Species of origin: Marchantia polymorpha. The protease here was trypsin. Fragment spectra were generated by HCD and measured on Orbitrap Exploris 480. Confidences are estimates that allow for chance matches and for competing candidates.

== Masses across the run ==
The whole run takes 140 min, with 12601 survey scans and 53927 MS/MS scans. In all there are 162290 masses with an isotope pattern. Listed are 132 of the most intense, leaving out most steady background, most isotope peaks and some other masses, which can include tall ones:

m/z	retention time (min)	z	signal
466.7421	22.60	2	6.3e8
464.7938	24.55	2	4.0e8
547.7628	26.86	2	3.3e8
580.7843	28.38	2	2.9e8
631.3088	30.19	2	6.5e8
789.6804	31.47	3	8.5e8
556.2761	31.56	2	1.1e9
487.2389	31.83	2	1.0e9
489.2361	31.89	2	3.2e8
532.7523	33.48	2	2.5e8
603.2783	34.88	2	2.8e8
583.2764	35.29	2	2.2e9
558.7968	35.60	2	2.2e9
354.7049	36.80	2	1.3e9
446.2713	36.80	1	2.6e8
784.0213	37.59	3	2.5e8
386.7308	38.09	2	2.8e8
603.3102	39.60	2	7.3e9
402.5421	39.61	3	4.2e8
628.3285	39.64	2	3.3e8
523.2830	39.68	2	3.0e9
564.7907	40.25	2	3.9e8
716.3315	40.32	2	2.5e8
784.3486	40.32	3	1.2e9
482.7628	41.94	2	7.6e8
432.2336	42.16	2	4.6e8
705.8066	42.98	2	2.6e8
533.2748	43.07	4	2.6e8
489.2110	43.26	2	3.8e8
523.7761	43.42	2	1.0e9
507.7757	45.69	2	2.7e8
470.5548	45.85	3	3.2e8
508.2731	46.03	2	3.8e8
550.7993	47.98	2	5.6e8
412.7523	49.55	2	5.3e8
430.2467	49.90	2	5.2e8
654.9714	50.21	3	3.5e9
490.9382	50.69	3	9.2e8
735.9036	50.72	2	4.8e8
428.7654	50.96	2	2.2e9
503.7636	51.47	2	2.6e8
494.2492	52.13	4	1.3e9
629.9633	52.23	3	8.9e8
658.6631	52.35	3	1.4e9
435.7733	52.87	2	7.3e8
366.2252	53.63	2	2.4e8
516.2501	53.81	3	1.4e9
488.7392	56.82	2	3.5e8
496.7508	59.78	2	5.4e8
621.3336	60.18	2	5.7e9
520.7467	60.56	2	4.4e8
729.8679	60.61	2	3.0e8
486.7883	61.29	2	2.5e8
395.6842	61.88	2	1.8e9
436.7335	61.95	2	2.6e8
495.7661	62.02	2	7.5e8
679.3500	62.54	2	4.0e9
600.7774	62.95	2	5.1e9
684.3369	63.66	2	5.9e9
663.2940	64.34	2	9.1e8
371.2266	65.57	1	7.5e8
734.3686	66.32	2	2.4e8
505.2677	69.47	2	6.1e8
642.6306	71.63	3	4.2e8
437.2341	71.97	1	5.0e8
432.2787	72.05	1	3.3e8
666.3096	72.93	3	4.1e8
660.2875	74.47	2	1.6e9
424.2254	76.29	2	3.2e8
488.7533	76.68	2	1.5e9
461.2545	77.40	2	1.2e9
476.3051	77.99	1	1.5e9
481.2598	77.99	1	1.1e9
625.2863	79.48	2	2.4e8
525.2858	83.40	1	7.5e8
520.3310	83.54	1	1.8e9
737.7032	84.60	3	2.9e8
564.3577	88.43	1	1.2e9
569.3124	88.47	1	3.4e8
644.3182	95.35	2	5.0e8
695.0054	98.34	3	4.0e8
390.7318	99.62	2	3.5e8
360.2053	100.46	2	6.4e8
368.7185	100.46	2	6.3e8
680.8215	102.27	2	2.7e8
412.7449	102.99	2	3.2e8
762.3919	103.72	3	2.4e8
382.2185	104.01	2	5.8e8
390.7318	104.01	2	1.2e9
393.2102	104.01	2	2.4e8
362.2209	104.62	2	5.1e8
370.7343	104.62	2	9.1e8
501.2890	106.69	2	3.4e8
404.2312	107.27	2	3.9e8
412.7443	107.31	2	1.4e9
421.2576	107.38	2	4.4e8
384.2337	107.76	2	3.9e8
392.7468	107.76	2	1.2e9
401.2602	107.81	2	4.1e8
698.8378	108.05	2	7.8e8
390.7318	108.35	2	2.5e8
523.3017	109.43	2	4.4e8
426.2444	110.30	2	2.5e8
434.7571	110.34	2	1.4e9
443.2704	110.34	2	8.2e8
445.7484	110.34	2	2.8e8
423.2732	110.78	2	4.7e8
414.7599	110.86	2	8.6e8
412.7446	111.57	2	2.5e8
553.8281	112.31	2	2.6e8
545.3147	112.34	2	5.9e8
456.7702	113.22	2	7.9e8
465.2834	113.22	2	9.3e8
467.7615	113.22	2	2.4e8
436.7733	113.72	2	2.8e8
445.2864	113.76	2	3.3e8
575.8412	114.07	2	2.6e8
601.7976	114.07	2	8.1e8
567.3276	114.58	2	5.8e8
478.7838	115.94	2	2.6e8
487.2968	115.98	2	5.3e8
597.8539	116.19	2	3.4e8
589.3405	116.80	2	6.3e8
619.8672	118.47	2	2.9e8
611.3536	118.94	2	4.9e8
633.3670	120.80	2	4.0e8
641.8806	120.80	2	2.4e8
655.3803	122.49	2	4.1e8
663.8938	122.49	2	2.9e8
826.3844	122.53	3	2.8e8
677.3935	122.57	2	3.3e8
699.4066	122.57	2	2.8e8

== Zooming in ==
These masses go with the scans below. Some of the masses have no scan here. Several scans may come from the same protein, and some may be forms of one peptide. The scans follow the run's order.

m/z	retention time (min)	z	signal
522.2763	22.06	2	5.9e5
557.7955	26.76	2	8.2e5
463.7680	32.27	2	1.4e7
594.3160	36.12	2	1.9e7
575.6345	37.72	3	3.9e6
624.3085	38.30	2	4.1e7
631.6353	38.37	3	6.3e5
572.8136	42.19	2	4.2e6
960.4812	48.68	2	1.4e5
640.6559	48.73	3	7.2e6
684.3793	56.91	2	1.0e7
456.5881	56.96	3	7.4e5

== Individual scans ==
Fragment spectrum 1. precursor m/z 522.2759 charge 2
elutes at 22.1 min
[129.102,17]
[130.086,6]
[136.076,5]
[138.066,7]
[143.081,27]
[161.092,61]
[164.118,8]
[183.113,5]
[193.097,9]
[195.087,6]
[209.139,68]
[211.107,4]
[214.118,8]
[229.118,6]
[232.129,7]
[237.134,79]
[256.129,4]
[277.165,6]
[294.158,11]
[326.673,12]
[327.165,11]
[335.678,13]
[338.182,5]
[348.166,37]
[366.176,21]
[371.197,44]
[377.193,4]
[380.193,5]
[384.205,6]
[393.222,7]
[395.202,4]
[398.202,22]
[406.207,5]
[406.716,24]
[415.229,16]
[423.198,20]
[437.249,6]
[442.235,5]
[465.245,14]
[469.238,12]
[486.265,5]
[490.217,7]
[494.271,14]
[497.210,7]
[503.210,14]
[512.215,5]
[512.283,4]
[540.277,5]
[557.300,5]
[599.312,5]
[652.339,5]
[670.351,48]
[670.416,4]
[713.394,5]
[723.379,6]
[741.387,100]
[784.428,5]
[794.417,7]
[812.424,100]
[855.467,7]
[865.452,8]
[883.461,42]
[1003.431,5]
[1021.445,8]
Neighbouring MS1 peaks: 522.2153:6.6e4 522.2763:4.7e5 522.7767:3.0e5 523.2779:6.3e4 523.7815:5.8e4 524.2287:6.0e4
Leading candidate: KSQAPSAAAAAA (99%)
Protein: Uncharacterized protein (AXG93_2167s1190, A0A176W438)
Ions assigned: 143.081 [y2-H2O], 161.092 [y2], 214.118 [y3-H2O], 232.129 [y3], 256.129 [int APS], 326.673 [b7-H2O^2+], 327.165 [b3-NH3], 335.678 [b7^2+], 371.197 [b8^2+], 398.202 [b4-NH3], 406.716 [b9^2+], 415.229 [b4], 442.235 [b10^2+], 469.238 [b11-NH3^2+], 494.271 [b5-H2O], 512.283 [b5], 599.312 [b6], 652.339 [b7-H2O], 670.351 [b7], 713.394 [a8], 723.379 [b8-H2O], 741.387 [b8], 784.428 [a9], 794.417 [b9-H2O], 812.424 [b9], 855.467 [a10], 865.452 [b10-H2O], 883.461 [b10]

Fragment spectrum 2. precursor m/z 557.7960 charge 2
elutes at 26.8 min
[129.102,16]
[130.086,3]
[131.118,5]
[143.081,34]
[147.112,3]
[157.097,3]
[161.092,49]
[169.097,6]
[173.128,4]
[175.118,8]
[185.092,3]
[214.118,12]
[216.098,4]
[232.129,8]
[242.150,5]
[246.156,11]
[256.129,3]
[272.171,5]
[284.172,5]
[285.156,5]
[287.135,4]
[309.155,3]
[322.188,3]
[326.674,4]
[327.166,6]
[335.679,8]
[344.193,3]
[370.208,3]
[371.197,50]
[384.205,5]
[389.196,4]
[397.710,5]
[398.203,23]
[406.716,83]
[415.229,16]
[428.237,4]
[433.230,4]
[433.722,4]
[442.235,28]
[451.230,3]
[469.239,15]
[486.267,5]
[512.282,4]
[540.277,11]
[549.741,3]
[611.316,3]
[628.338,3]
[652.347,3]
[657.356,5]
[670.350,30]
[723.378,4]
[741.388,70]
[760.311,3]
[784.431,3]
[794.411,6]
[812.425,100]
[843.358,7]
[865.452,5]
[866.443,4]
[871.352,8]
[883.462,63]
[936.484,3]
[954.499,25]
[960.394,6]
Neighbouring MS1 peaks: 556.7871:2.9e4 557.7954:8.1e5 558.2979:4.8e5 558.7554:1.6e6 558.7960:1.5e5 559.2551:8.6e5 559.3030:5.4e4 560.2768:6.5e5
Relative to scan 1, this peptide measures about 71.04 Da heavier. Shared peaks include scan 1's b8, b8^2+, b9, b9^2+, b10, b10^2+, y2 and y3.
Leading candidate: KSQAPSAAAAAAA (99%)
Protein: Uncharacterized protein (AXG93_2167s1190, A0A176W438)
Ions assigned: 143.081 [y2-H2O], 157.097 [int PS-CO], 161.092 [y2], 169.097 [int AP], 185.092 [int PS], 214.118 [y3-H2O], 216.098 [int SQ], 232.129 [y3], 256.129 [int APS], 285.156 [y4-H2O], 287.135 [int SQA], 326.674 [b7-H2O^2+], 327.166 [b3-NH3], 335.679 [b7^2+], 344.193 [b3], 371.197 [b8^2+], 397.710 [b9-H2O^2+], 398.203 [b4-NH3], 406.716 [b9^2+], 415.229 [b4], 433.230 [b10-H2O^2+], 433.722 [b10-NH3^2+], 442.235 [b10^2+], 469.239 [b11-NH3^2+], 512.282 [b5], 652.347 [b7-H2O], 670.350 [b7], 723.378 [b8-H2O], 741.388 [b8], 784.431 [a9], 794.411 [b9-H2O], 812.425 [b9], 865.452 [b10-H2O], 866.443 [b10-NH3], 883.462 [b10], 936.484 [b11-H2O], 954.499 [b11]

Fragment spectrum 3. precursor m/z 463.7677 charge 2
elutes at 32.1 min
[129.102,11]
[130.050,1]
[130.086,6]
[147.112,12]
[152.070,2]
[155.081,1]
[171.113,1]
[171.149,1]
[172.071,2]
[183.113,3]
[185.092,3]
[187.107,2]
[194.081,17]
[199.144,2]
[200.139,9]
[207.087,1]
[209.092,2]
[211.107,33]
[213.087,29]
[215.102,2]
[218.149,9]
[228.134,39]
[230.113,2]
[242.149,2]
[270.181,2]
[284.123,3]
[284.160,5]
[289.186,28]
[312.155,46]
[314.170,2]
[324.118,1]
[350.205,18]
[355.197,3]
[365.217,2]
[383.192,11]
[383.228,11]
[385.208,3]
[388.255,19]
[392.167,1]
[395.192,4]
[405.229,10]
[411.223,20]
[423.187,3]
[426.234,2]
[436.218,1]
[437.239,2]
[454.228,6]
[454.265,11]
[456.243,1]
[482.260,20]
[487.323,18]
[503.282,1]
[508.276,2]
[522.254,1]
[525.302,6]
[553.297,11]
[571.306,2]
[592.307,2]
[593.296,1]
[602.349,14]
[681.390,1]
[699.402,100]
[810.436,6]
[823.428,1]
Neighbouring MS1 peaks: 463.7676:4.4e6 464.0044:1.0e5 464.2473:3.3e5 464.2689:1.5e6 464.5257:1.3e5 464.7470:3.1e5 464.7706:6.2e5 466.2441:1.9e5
Leading candidate: VQPDVVAAK (99%)
Protein: Uncharacterized protein (AXG93_2167s1190, A0A176W438)
Ions assigned: 129.102 [y1-H2O], 130.086 [y1-NH3], 147.112 [y1], 171.113 [int VA], 171.149 [int VV-CO], 185.092 [int PD-CO], 187.107 [int DV-CO], 199.144 [int VV], 200.139 [a2], 211.107 [b2-NH3], 213.087 [int PD], 215.102 [int DV], 218.149 [y2], 228.134 [b2], 242.149 [int VAA], 270.181 [int VVA], 289.186 [y3], 312.155 [int PDV], 314.170 [int DVV], 350.205 [y7^2+], 385.208 [int DVVA], 388.255 [y4], 405.229 [y8-H2O^2+], 411.223 [int PDVV], 423.187 [b4-NH3], 482.260 [int PDVVA], 487.323 [y5], 522.254 [b5-NH3], 553.297 [int PDVVAA], 602.349 [y6], 681.390 [y7-H2O], 699.402 [y7], 810.436 [y8-NH3]

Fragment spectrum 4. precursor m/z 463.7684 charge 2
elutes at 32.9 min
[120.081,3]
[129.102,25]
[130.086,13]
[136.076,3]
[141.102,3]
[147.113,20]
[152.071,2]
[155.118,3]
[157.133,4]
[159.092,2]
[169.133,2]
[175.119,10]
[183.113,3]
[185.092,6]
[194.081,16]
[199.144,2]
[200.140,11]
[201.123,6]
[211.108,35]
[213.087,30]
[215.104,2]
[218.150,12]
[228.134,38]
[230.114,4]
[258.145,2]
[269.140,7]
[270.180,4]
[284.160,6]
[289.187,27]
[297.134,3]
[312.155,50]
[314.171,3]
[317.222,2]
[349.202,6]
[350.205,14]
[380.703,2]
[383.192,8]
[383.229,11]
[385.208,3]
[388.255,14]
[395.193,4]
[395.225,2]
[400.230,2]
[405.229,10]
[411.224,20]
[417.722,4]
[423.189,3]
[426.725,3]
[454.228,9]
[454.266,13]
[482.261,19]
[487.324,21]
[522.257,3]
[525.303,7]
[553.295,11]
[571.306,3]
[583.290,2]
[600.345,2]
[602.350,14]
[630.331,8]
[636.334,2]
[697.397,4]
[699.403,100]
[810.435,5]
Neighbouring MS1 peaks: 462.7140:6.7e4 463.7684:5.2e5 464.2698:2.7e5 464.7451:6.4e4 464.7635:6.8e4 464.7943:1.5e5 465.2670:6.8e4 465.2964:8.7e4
The same precursor as scan 3. The peaks in common include scan 3's y1, y2, y3, y4, y5, y6, y7 and y7^2+.
Leading candidate: VQPDVVAAK (99%)
Protein: Uncharacterized protein (AXG93_2167s1190, A0A176W438)
Ions assigned: 129.102 [y1-H2O], 130.086 [y1-NH3], 147.113 [y1], 185.092 [int PD-CO], 199.144 [int VV], 200.140 [a2], 201.123 [y2-NH3], 211.108 [b2-NH3], 213.087 [int PD], 215.104 [int DV], 218.150 [y2], 228.134 [b2], 270.180 [int VVA], 289.187 [y3], 312.155 [int PDV], 314.171 [int DVV], 350.205 [y7^2+], 385.208 [int DVVA], 388.255 [y4], 405.229 [y8-H2O^2+], 411.224 [int PDVV], 423.189 [b4-NH3], 482.261 [int PDVVA], 487.324 [y5], 522.257 [b5-NH3], 553.295 [int PDVVAA], 602.350 [y6], 699.403 [y7], 810.435 [y8-NH3]

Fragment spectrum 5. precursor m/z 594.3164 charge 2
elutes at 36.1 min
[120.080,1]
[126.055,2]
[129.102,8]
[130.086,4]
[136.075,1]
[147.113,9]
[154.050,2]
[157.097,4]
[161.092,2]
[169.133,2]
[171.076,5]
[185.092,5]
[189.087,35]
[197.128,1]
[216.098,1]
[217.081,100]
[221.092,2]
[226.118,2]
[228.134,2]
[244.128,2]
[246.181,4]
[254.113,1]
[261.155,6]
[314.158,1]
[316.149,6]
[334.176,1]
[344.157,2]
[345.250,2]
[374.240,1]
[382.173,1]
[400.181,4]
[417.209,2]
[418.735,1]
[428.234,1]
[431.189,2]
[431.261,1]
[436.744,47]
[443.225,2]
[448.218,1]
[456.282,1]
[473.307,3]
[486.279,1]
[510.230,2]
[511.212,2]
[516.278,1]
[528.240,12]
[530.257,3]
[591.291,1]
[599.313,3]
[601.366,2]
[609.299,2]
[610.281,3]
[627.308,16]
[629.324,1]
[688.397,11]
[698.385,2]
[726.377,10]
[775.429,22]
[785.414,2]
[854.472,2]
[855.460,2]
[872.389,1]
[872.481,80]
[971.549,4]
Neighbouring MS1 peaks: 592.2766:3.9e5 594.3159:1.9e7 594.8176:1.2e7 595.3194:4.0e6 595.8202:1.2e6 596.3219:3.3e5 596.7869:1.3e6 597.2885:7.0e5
Leading candidate: SEVPSSQQVVK (99%)
Protein: Uncharacterized protein (AXG93_2167s1190, A0A176W438)
Ions assigned: 129.102 [y1-H2O], 130.086 [y1-NH3], 147.113 [y1], 157.097 [int PS-CO], 169.133 [int VP-CO], 185.092 [int PS], 189.087 [a2], 197.128 [int VP], 216.098 [int SQ], 217.081 [b2], 228.134 [int QV], 246.181 [y2], 316.149 [b3], 344.157 [int SQQ], 345.250 [y3], 400.181 [int PSSQ], 428.234 [y8-NH3^2+], 431.189 [int SSQQ], 436.744 [y8^2+], 443.225 [int SQQV], 456.282 [y4-NH3], 473.307 [y4], 486.279 [y9^2+], 528.240 [int PSSQQ], 601.366 [y5], 627.308 [int PSSQQV], 688.397 [y6], 775.429 [y7], 854.472 [y8-H2O], 855.460 [y8-NH3], 872.481 [y8], 971.549 [y9]

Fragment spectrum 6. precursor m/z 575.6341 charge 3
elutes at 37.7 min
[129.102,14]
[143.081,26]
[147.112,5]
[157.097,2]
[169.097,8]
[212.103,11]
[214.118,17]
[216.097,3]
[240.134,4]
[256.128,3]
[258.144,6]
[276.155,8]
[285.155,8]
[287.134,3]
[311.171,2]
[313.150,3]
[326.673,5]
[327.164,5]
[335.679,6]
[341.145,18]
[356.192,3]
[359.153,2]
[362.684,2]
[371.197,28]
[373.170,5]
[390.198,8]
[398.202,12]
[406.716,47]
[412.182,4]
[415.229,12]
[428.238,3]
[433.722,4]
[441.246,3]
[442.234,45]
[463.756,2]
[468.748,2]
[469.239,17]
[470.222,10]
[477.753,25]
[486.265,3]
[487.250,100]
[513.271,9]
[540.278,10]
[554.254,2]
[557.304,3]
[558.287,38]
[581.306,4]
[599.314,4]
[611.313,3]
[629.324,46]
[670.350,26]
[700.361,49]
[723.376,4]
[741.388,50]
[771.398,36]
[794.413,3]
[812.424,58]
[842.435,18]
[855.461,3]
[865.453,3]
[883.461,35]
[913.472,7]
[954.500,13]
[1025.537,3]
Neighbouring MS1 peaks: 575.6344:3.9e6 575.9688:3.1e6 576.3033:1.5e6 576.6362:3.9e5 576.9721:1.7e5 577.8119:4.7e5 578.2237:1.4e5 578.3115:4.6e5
Relative to scan 2, the neutral mass is about 610.30 Da heavier. Shared peaks include scan 2's b7^2+, b8, b8^2+, b9, b9^2+, b10, b10^2+ and b11. Shifted by that mass: that scan's y2 to 771.398 (y8 here), y3 to 842.435 (y9 here).
Leading candidate: KSQAPSAAAAAAAAAPNEK (99%)
Protein: Uncharacterized protein (AXG93_2167s1190, A0A176W438)
Ions assigned: 129.102 [y1-H2O], 143.081 [int AA], 147.112 [y1], 169.097 [int AP], 212.103 [int PN], 214.118 [int AAA], 216.097 [int SQ], 240.134 [int AAP], 256.128 [int APS], 258.144 [y2-H2O], 276.155 [y2], 285.155 [int AAAA], 287.134 [int SQA], 311.171 [int AAAP], 326.673 [b7-H2O^2+], 327.164 [b3-NH3], 335.679 [b7^2+], 341.145 [int PNE], 362.684 [b8-NH3^2+], 371.197 [b8^2+], 373.170 [y3-NH3], 390.198 [y3], 398.202 [b4-NH3], 406.716 [b9^2+], 412.182 [int APNE], 415.229 [b4], 433.722 [b10-NH3^2+], 442.234 [b10^2+], 468.748 [b11-H2O^2+], 469.239 [y4-H2O], 470.222 [y4-NH3], 477.753 [b11^2+], 487.250 [y4], 513.271 [b12^2+], 540.278 [y5-H2O], 558.287 [y5], 581.306 [b6-H2O], 599.314 [b6], 611.313 [y6-H2O], 629.324 [y6], 670.350 [b7], 700.361 [y7], 723.376 [b8-H2O], 741.388 [b8], 771.398 [y8], 794.413 [b9-H2O], 812.424 [b9], 842.435 [y9], 855.461 [a10], 865.453 [b10-H2O], 883.461 [b10], 913.472 [y10], 954.500 [b11], 1025.537 [b12]

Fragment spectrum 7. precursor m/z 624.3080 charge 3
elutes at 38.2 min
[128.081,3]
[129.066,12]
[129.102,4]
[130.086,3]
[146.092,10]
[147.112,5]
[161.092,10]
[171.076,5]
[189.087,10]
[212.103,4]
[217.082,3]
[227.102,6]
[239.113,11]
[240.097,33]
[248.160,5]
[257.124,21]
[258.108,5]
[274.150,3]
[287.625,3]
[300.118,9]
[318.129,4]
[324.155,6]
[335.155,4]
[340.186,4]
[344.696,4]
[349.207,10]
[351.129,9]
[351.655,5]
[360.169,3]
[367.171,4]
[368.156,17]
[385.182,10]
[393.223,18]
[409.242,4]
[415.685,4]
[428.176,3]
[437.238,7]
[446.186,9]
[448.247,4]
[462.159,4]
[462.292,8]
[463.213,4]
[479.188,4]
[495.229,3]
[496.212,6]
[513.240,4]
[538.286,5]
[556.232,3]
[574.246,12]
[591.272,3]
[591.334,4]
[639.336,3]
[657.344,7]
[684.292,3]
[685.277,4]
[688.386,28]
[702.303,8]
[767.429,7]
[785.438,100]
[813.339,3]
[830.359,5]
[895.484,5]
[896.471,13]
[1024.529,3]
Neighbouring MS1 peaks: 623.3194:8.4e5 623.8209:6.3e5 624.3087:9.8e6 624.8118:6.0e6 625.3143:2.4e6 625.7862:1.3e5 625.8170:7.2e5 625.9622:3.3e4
Leading candidate: TSEQQQQQQPPEITTK (99%)
Protein: Uncharacterized protein (AXG93_2167s1190, A0A176W438)
Ions assigned: 129.102 [y1-H2O], 130.086 [y1-NH3], 147.112 [y1], 161.092 [a2], 171.076 [b2-H2O], 189.087 [b2], 217.082 [int SE], 227.102 [int PE], 240.097 [int EQ-H2O], 248.160 [y2], 257.124 [int QQ], 258.108 [int EQ], 300.118 [b3-H2O], 318.129 [b3], 324.155 [int PPE], 340.186 [int PEI], 344.696 [y6^2+], 349.207 [y3], 385.182 [int QQQ], 393.223 [y7^2+], 428.176 [b4-H2O], 437.238 [int PPEI], 446.186 [b4], 448.247 [y8-H2O^2+], 462.292 [y4], 513.240 [int QQQQ], 538.286 [int PPEIT], 556.232 [b5-H2O], 574.246 [b5], 591.334 [y5], 639.336 [int PPEITT], 684.292 [b6-H2O], 685.277 [b6-NH3], 688.386 [y6], 702.303 [b6], 767.429 [y7-H2O], 785.438 [y7], 813.339 [b7-NH3], 830.359 [b7], 895.484 [y8-H2O], 896.471 [y8-NH3], 1024.529 [y9-NH3]

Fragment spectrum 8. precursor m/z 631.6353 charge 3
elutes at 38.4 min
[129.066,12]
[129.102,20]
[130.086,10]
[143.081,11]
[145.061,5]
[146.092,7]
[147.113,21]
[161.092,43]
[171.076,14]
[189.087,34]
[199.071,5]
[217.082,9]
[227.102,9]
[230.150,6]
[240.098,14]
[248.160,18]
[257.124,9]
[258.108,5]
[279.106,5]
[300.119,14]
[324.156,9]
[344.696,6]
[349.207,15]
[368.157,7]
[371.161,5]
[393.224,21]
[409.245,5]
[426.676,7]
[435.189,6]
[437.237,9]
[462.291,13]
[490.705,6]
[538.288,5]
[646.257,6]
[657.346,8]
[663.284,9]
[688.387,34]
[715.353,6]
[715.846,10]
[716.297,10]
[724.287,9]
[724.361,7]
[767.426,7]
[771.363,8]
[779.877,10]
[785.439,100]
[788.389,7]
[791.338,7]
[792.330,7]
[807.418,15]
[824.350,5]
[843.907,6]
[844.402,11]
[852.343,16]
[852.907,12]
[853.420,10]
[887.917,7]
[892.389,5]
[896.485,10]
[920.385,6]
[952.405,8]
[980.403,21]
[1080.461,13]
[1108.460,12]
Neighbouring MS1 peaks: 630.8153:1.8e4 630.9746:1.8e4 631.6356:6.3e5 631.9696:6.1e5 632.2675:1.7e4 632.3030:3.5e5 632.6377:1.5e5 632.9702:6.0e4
Leading candidate: no reliable match

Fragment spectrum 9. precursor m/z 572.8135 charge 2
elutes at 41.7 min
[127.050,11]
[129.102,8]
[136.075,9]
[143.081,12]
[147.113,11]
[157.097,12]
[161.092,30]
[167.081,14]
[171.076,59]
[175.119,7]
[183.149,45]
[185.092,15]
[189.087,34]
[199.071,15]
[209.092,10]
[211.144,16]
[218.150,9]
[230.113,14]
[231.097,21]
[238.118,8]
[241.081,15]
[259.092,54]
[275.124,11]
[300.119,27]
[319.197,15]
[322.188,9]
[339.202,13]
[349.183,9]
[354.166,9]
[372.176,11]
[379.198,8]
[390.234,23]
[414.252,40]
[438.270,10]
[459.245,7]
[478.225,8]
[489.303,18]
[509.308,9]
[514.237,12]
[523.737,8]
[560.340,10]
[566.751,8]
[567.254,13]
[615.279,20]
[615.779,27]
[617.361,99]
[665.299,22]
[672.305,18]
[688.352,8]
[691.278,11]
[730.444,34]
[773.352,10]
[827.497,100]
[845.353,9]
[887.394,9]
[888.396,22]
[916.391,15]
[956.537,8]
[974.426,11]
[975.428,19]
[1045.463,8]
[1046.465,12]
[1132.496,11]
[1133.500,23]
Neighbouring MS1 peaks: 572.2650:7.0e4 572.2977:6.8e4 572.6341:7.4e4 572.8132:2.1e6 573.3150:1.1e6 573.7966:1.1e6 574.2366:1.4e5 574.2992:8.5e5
Leading candidate: TSEPIGAVATAK (99%)
Protein: Uncharacterized protein (AXG93_2167s1190, A0A176W438)
Ions assigned: 129.102 [y1-H2O], 147.113 [y1], 161.092 [a2], 171.076 [b2-H2O], 183.149 [int PI-CO], 189.087 [b2], 211.144 [int PI], 218.150 [y2], 300.119 [b3-H2O], 319.197 [y3], 339.202 [int PIGA], 390.234 [y4], 414.252 [y9^2+], 438.270 [int PIGAV], 489.303 [y5], 509.308 [int PIGAVA], 560.340 [y6], 617.361 [y7], 730.444 [y8], 827.497 [y9], 956.537 [y10]
Another precursor seems to contribute: EELLPSASNTGHESSR, 3+, precursor 571.94. Ions: 175.119 [y1], 259.092 [b2], 349.183 [y3], 372.176 [b3], 478.225 [y4], 615.279 [y5], 672.305 [y6], 773.352 [y7], 887.394 [y8], 974.426 [y9], 1045.463 [y10], 1132.496 [y11]

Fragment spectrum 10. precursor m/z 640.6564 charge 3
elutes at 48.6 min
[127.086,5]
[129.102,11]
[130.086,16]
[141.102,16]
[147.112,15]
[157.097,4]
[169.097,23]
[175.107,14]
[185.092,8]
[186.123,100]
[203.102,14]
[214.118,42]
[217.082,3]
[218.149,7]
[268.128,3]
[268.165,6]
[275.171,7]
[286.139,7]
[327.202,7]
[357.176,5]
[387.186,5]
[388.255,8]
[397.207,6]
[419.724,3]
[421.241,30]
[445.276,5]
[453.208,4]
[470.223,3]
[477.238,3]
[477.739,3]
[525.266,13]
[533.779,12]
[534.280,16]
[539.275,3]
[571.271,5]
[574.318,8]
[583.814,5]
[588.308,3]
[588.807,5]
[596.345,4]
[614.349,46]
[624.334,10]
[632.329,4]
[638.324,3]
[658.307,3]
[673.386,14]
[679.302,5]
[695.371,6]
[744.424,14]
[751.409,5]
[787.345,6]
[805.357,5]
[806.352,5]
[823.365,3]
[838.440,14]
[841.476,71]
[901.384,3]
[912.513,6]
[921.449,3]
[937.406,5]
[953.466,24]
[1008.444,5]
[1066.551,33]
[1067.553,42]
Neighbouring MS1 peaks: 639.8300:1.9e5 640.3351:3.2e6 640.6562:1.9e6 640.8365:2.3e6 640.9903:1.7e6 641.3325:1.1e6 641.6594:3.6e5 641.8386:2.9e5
Leading candidate: TTTTTTSENAAPAVEQVAK (99%)
Protein: Uncharacterized protein (AXG93_2167s1190, A0A176W438)
Ions assigned: 129.102 [y1-H2O], 130.086 [y1-NH3], 147.112 [y1], 175.107 [a2], 185.092 [b2-H2O], 203.102 [b2], 218.149 [y2], 268.165 [int PAV], 286.139 [b3-H2O], 357.176 [int VEQ], 387.186 [b4-H2O], 397.207 [int PAVE], 421.241 [y8^2+], 445.276 [y4], 525.266 [int PAVEQ], 574.318 [y5], 624.334 [int PAVEQV], 673.386 [y6], 744.424 [y7], 805.357 [b8-H2O], 823.365 [b8], 841.476 [y8], 912.513 [y9], 937.406 [b9], 1008.444 [b10]
Another precursor seems to contribute: NVLDSHPELGAK, 2+, precursor 640.33. Ions: 214.118 [b2], 275.171 [y3], 327.202 [b3], 388.255 [y4], 614.349 [y6], 751.409 [y7], 838.440 [y8], 953.466 [y9], 1066.551 [y10]

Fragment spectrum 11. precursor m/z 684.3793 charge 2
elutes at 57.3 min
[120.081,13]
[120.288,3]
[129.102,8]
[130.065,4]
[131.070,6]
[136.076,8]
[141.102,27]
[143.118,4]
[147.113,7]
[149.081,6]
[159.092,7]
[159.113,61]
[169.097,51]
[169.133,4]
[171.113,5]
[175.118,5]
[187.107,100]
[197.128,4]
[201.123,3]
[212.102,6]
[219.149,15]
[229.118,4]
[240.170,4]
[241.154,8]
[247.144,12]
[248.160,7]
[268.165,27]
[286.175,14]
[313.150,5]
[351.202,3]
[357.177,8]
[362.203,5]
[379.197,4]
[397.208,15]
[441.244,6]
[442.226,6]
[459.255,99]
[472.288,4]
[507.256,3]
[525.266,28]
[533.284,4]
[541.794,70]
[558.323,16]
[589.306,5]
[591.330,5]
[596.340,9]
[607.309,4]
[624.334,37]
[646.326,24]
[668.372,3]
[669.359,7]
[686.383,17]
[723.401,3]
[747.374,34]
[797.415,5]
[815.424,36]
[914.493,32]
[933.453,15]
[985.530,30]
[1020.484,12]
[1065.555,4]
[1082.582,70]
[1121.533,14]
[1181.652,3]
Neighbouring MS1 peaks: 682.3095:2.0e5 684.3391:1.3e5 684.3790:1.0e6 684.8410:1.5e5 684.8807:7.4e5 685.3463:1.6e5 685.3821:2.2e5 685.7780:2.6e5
Leading candidate: SVVPAVEQVPNTK (99%)
Protein: Uncharacterized protein (AXG93_2167s1190, A0A176W438)
Ions assigned: 129.102 [y1-H2O], 143.118 [int AV-CO], 147.113 [y1], 159.113 [a2], 169.097 [b2-H2O], 169.133 [int VP-CO], 171.113 [int AV], 187.107 [b2], 197.128 [int VP], 201.123 [int VE-CO], 212.102 [int PN], 229.118 [int VE], 248.160 [y2], 268.165 [b3-H2O], 286.175 [b3], 313.150 [int PNT], 357.177 [int VEQ], 362.203 [y3], 397.208 [int PAVE], 441.244 [y4-H2O], 442.226 [y4-NH3], 459.255 [y4], 525.266 [int PAVEQ], 533.284 [y10-NH3^2+], 541.794 [y10^2+], 558.323 [y5], 591.330 [y11^2+], 624.334 [int PAVEQV], 668.372 [y6-H2O], 669.359 [y6-NH3], 686.383 [y6], 797.415 [y7-H2O], 815.424 [y7], 914.493 [y8], 985.530 [y9], 1065.555 [y10-NH3], 1082.582 [y10], 1181.652 [y11]

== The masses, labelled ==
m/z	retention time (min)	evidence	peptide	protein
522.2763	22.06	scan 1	KSQAPSAAAAAA	Uncharacterized protein (A0A176W438)
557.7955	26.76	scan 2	KSQAPSAAAAAAA	Uncharacterized protein (A0A176W438)
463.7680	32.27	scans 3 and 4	VQPDVVAAK	Uncharacterized protein (A0A176W438)
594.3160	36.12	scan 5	SEVPSSQQVVK	Uncharacterized protein (A0A176W438)
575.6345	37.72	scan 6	KSQAPSAAAAAAAAAPNEK	Uncharacterized protein (A0A176W438)
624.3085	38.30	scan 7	TSEQQQQQQPPEITTK	Uncharacterized protein (A0A176W438)
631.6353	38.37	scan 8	no label	-
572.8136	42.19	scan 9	TSEPIGAVATAK	Uncharacterized protein (A0A176W438)
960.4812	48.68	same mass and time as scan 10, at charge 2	TTTTTTSENAAPAVEQVAK	Uncharacterized protein (A0A176W438)
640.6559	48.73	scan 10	TTTTTTSENAAPAVEQVAK	Uncharacterized protein (A0A176W438)
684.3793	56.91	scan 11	SVVPAVEQVPNTK	Uncharacterized protein (A0A176W438)
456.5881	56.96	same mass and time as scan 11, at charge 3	SVVPAVEQVPNTK	Uncharacterized protein (A0A176W438)

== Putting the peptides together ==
- Scans 1, 2, 3, 4, 5, 6, 7, 9, 10 and 11: 9 peptides of Uncharacterized protein (AXG93_2167s1190, A0A176W438). These scans cover residues 73-140 and 151-181 of its 502 residues.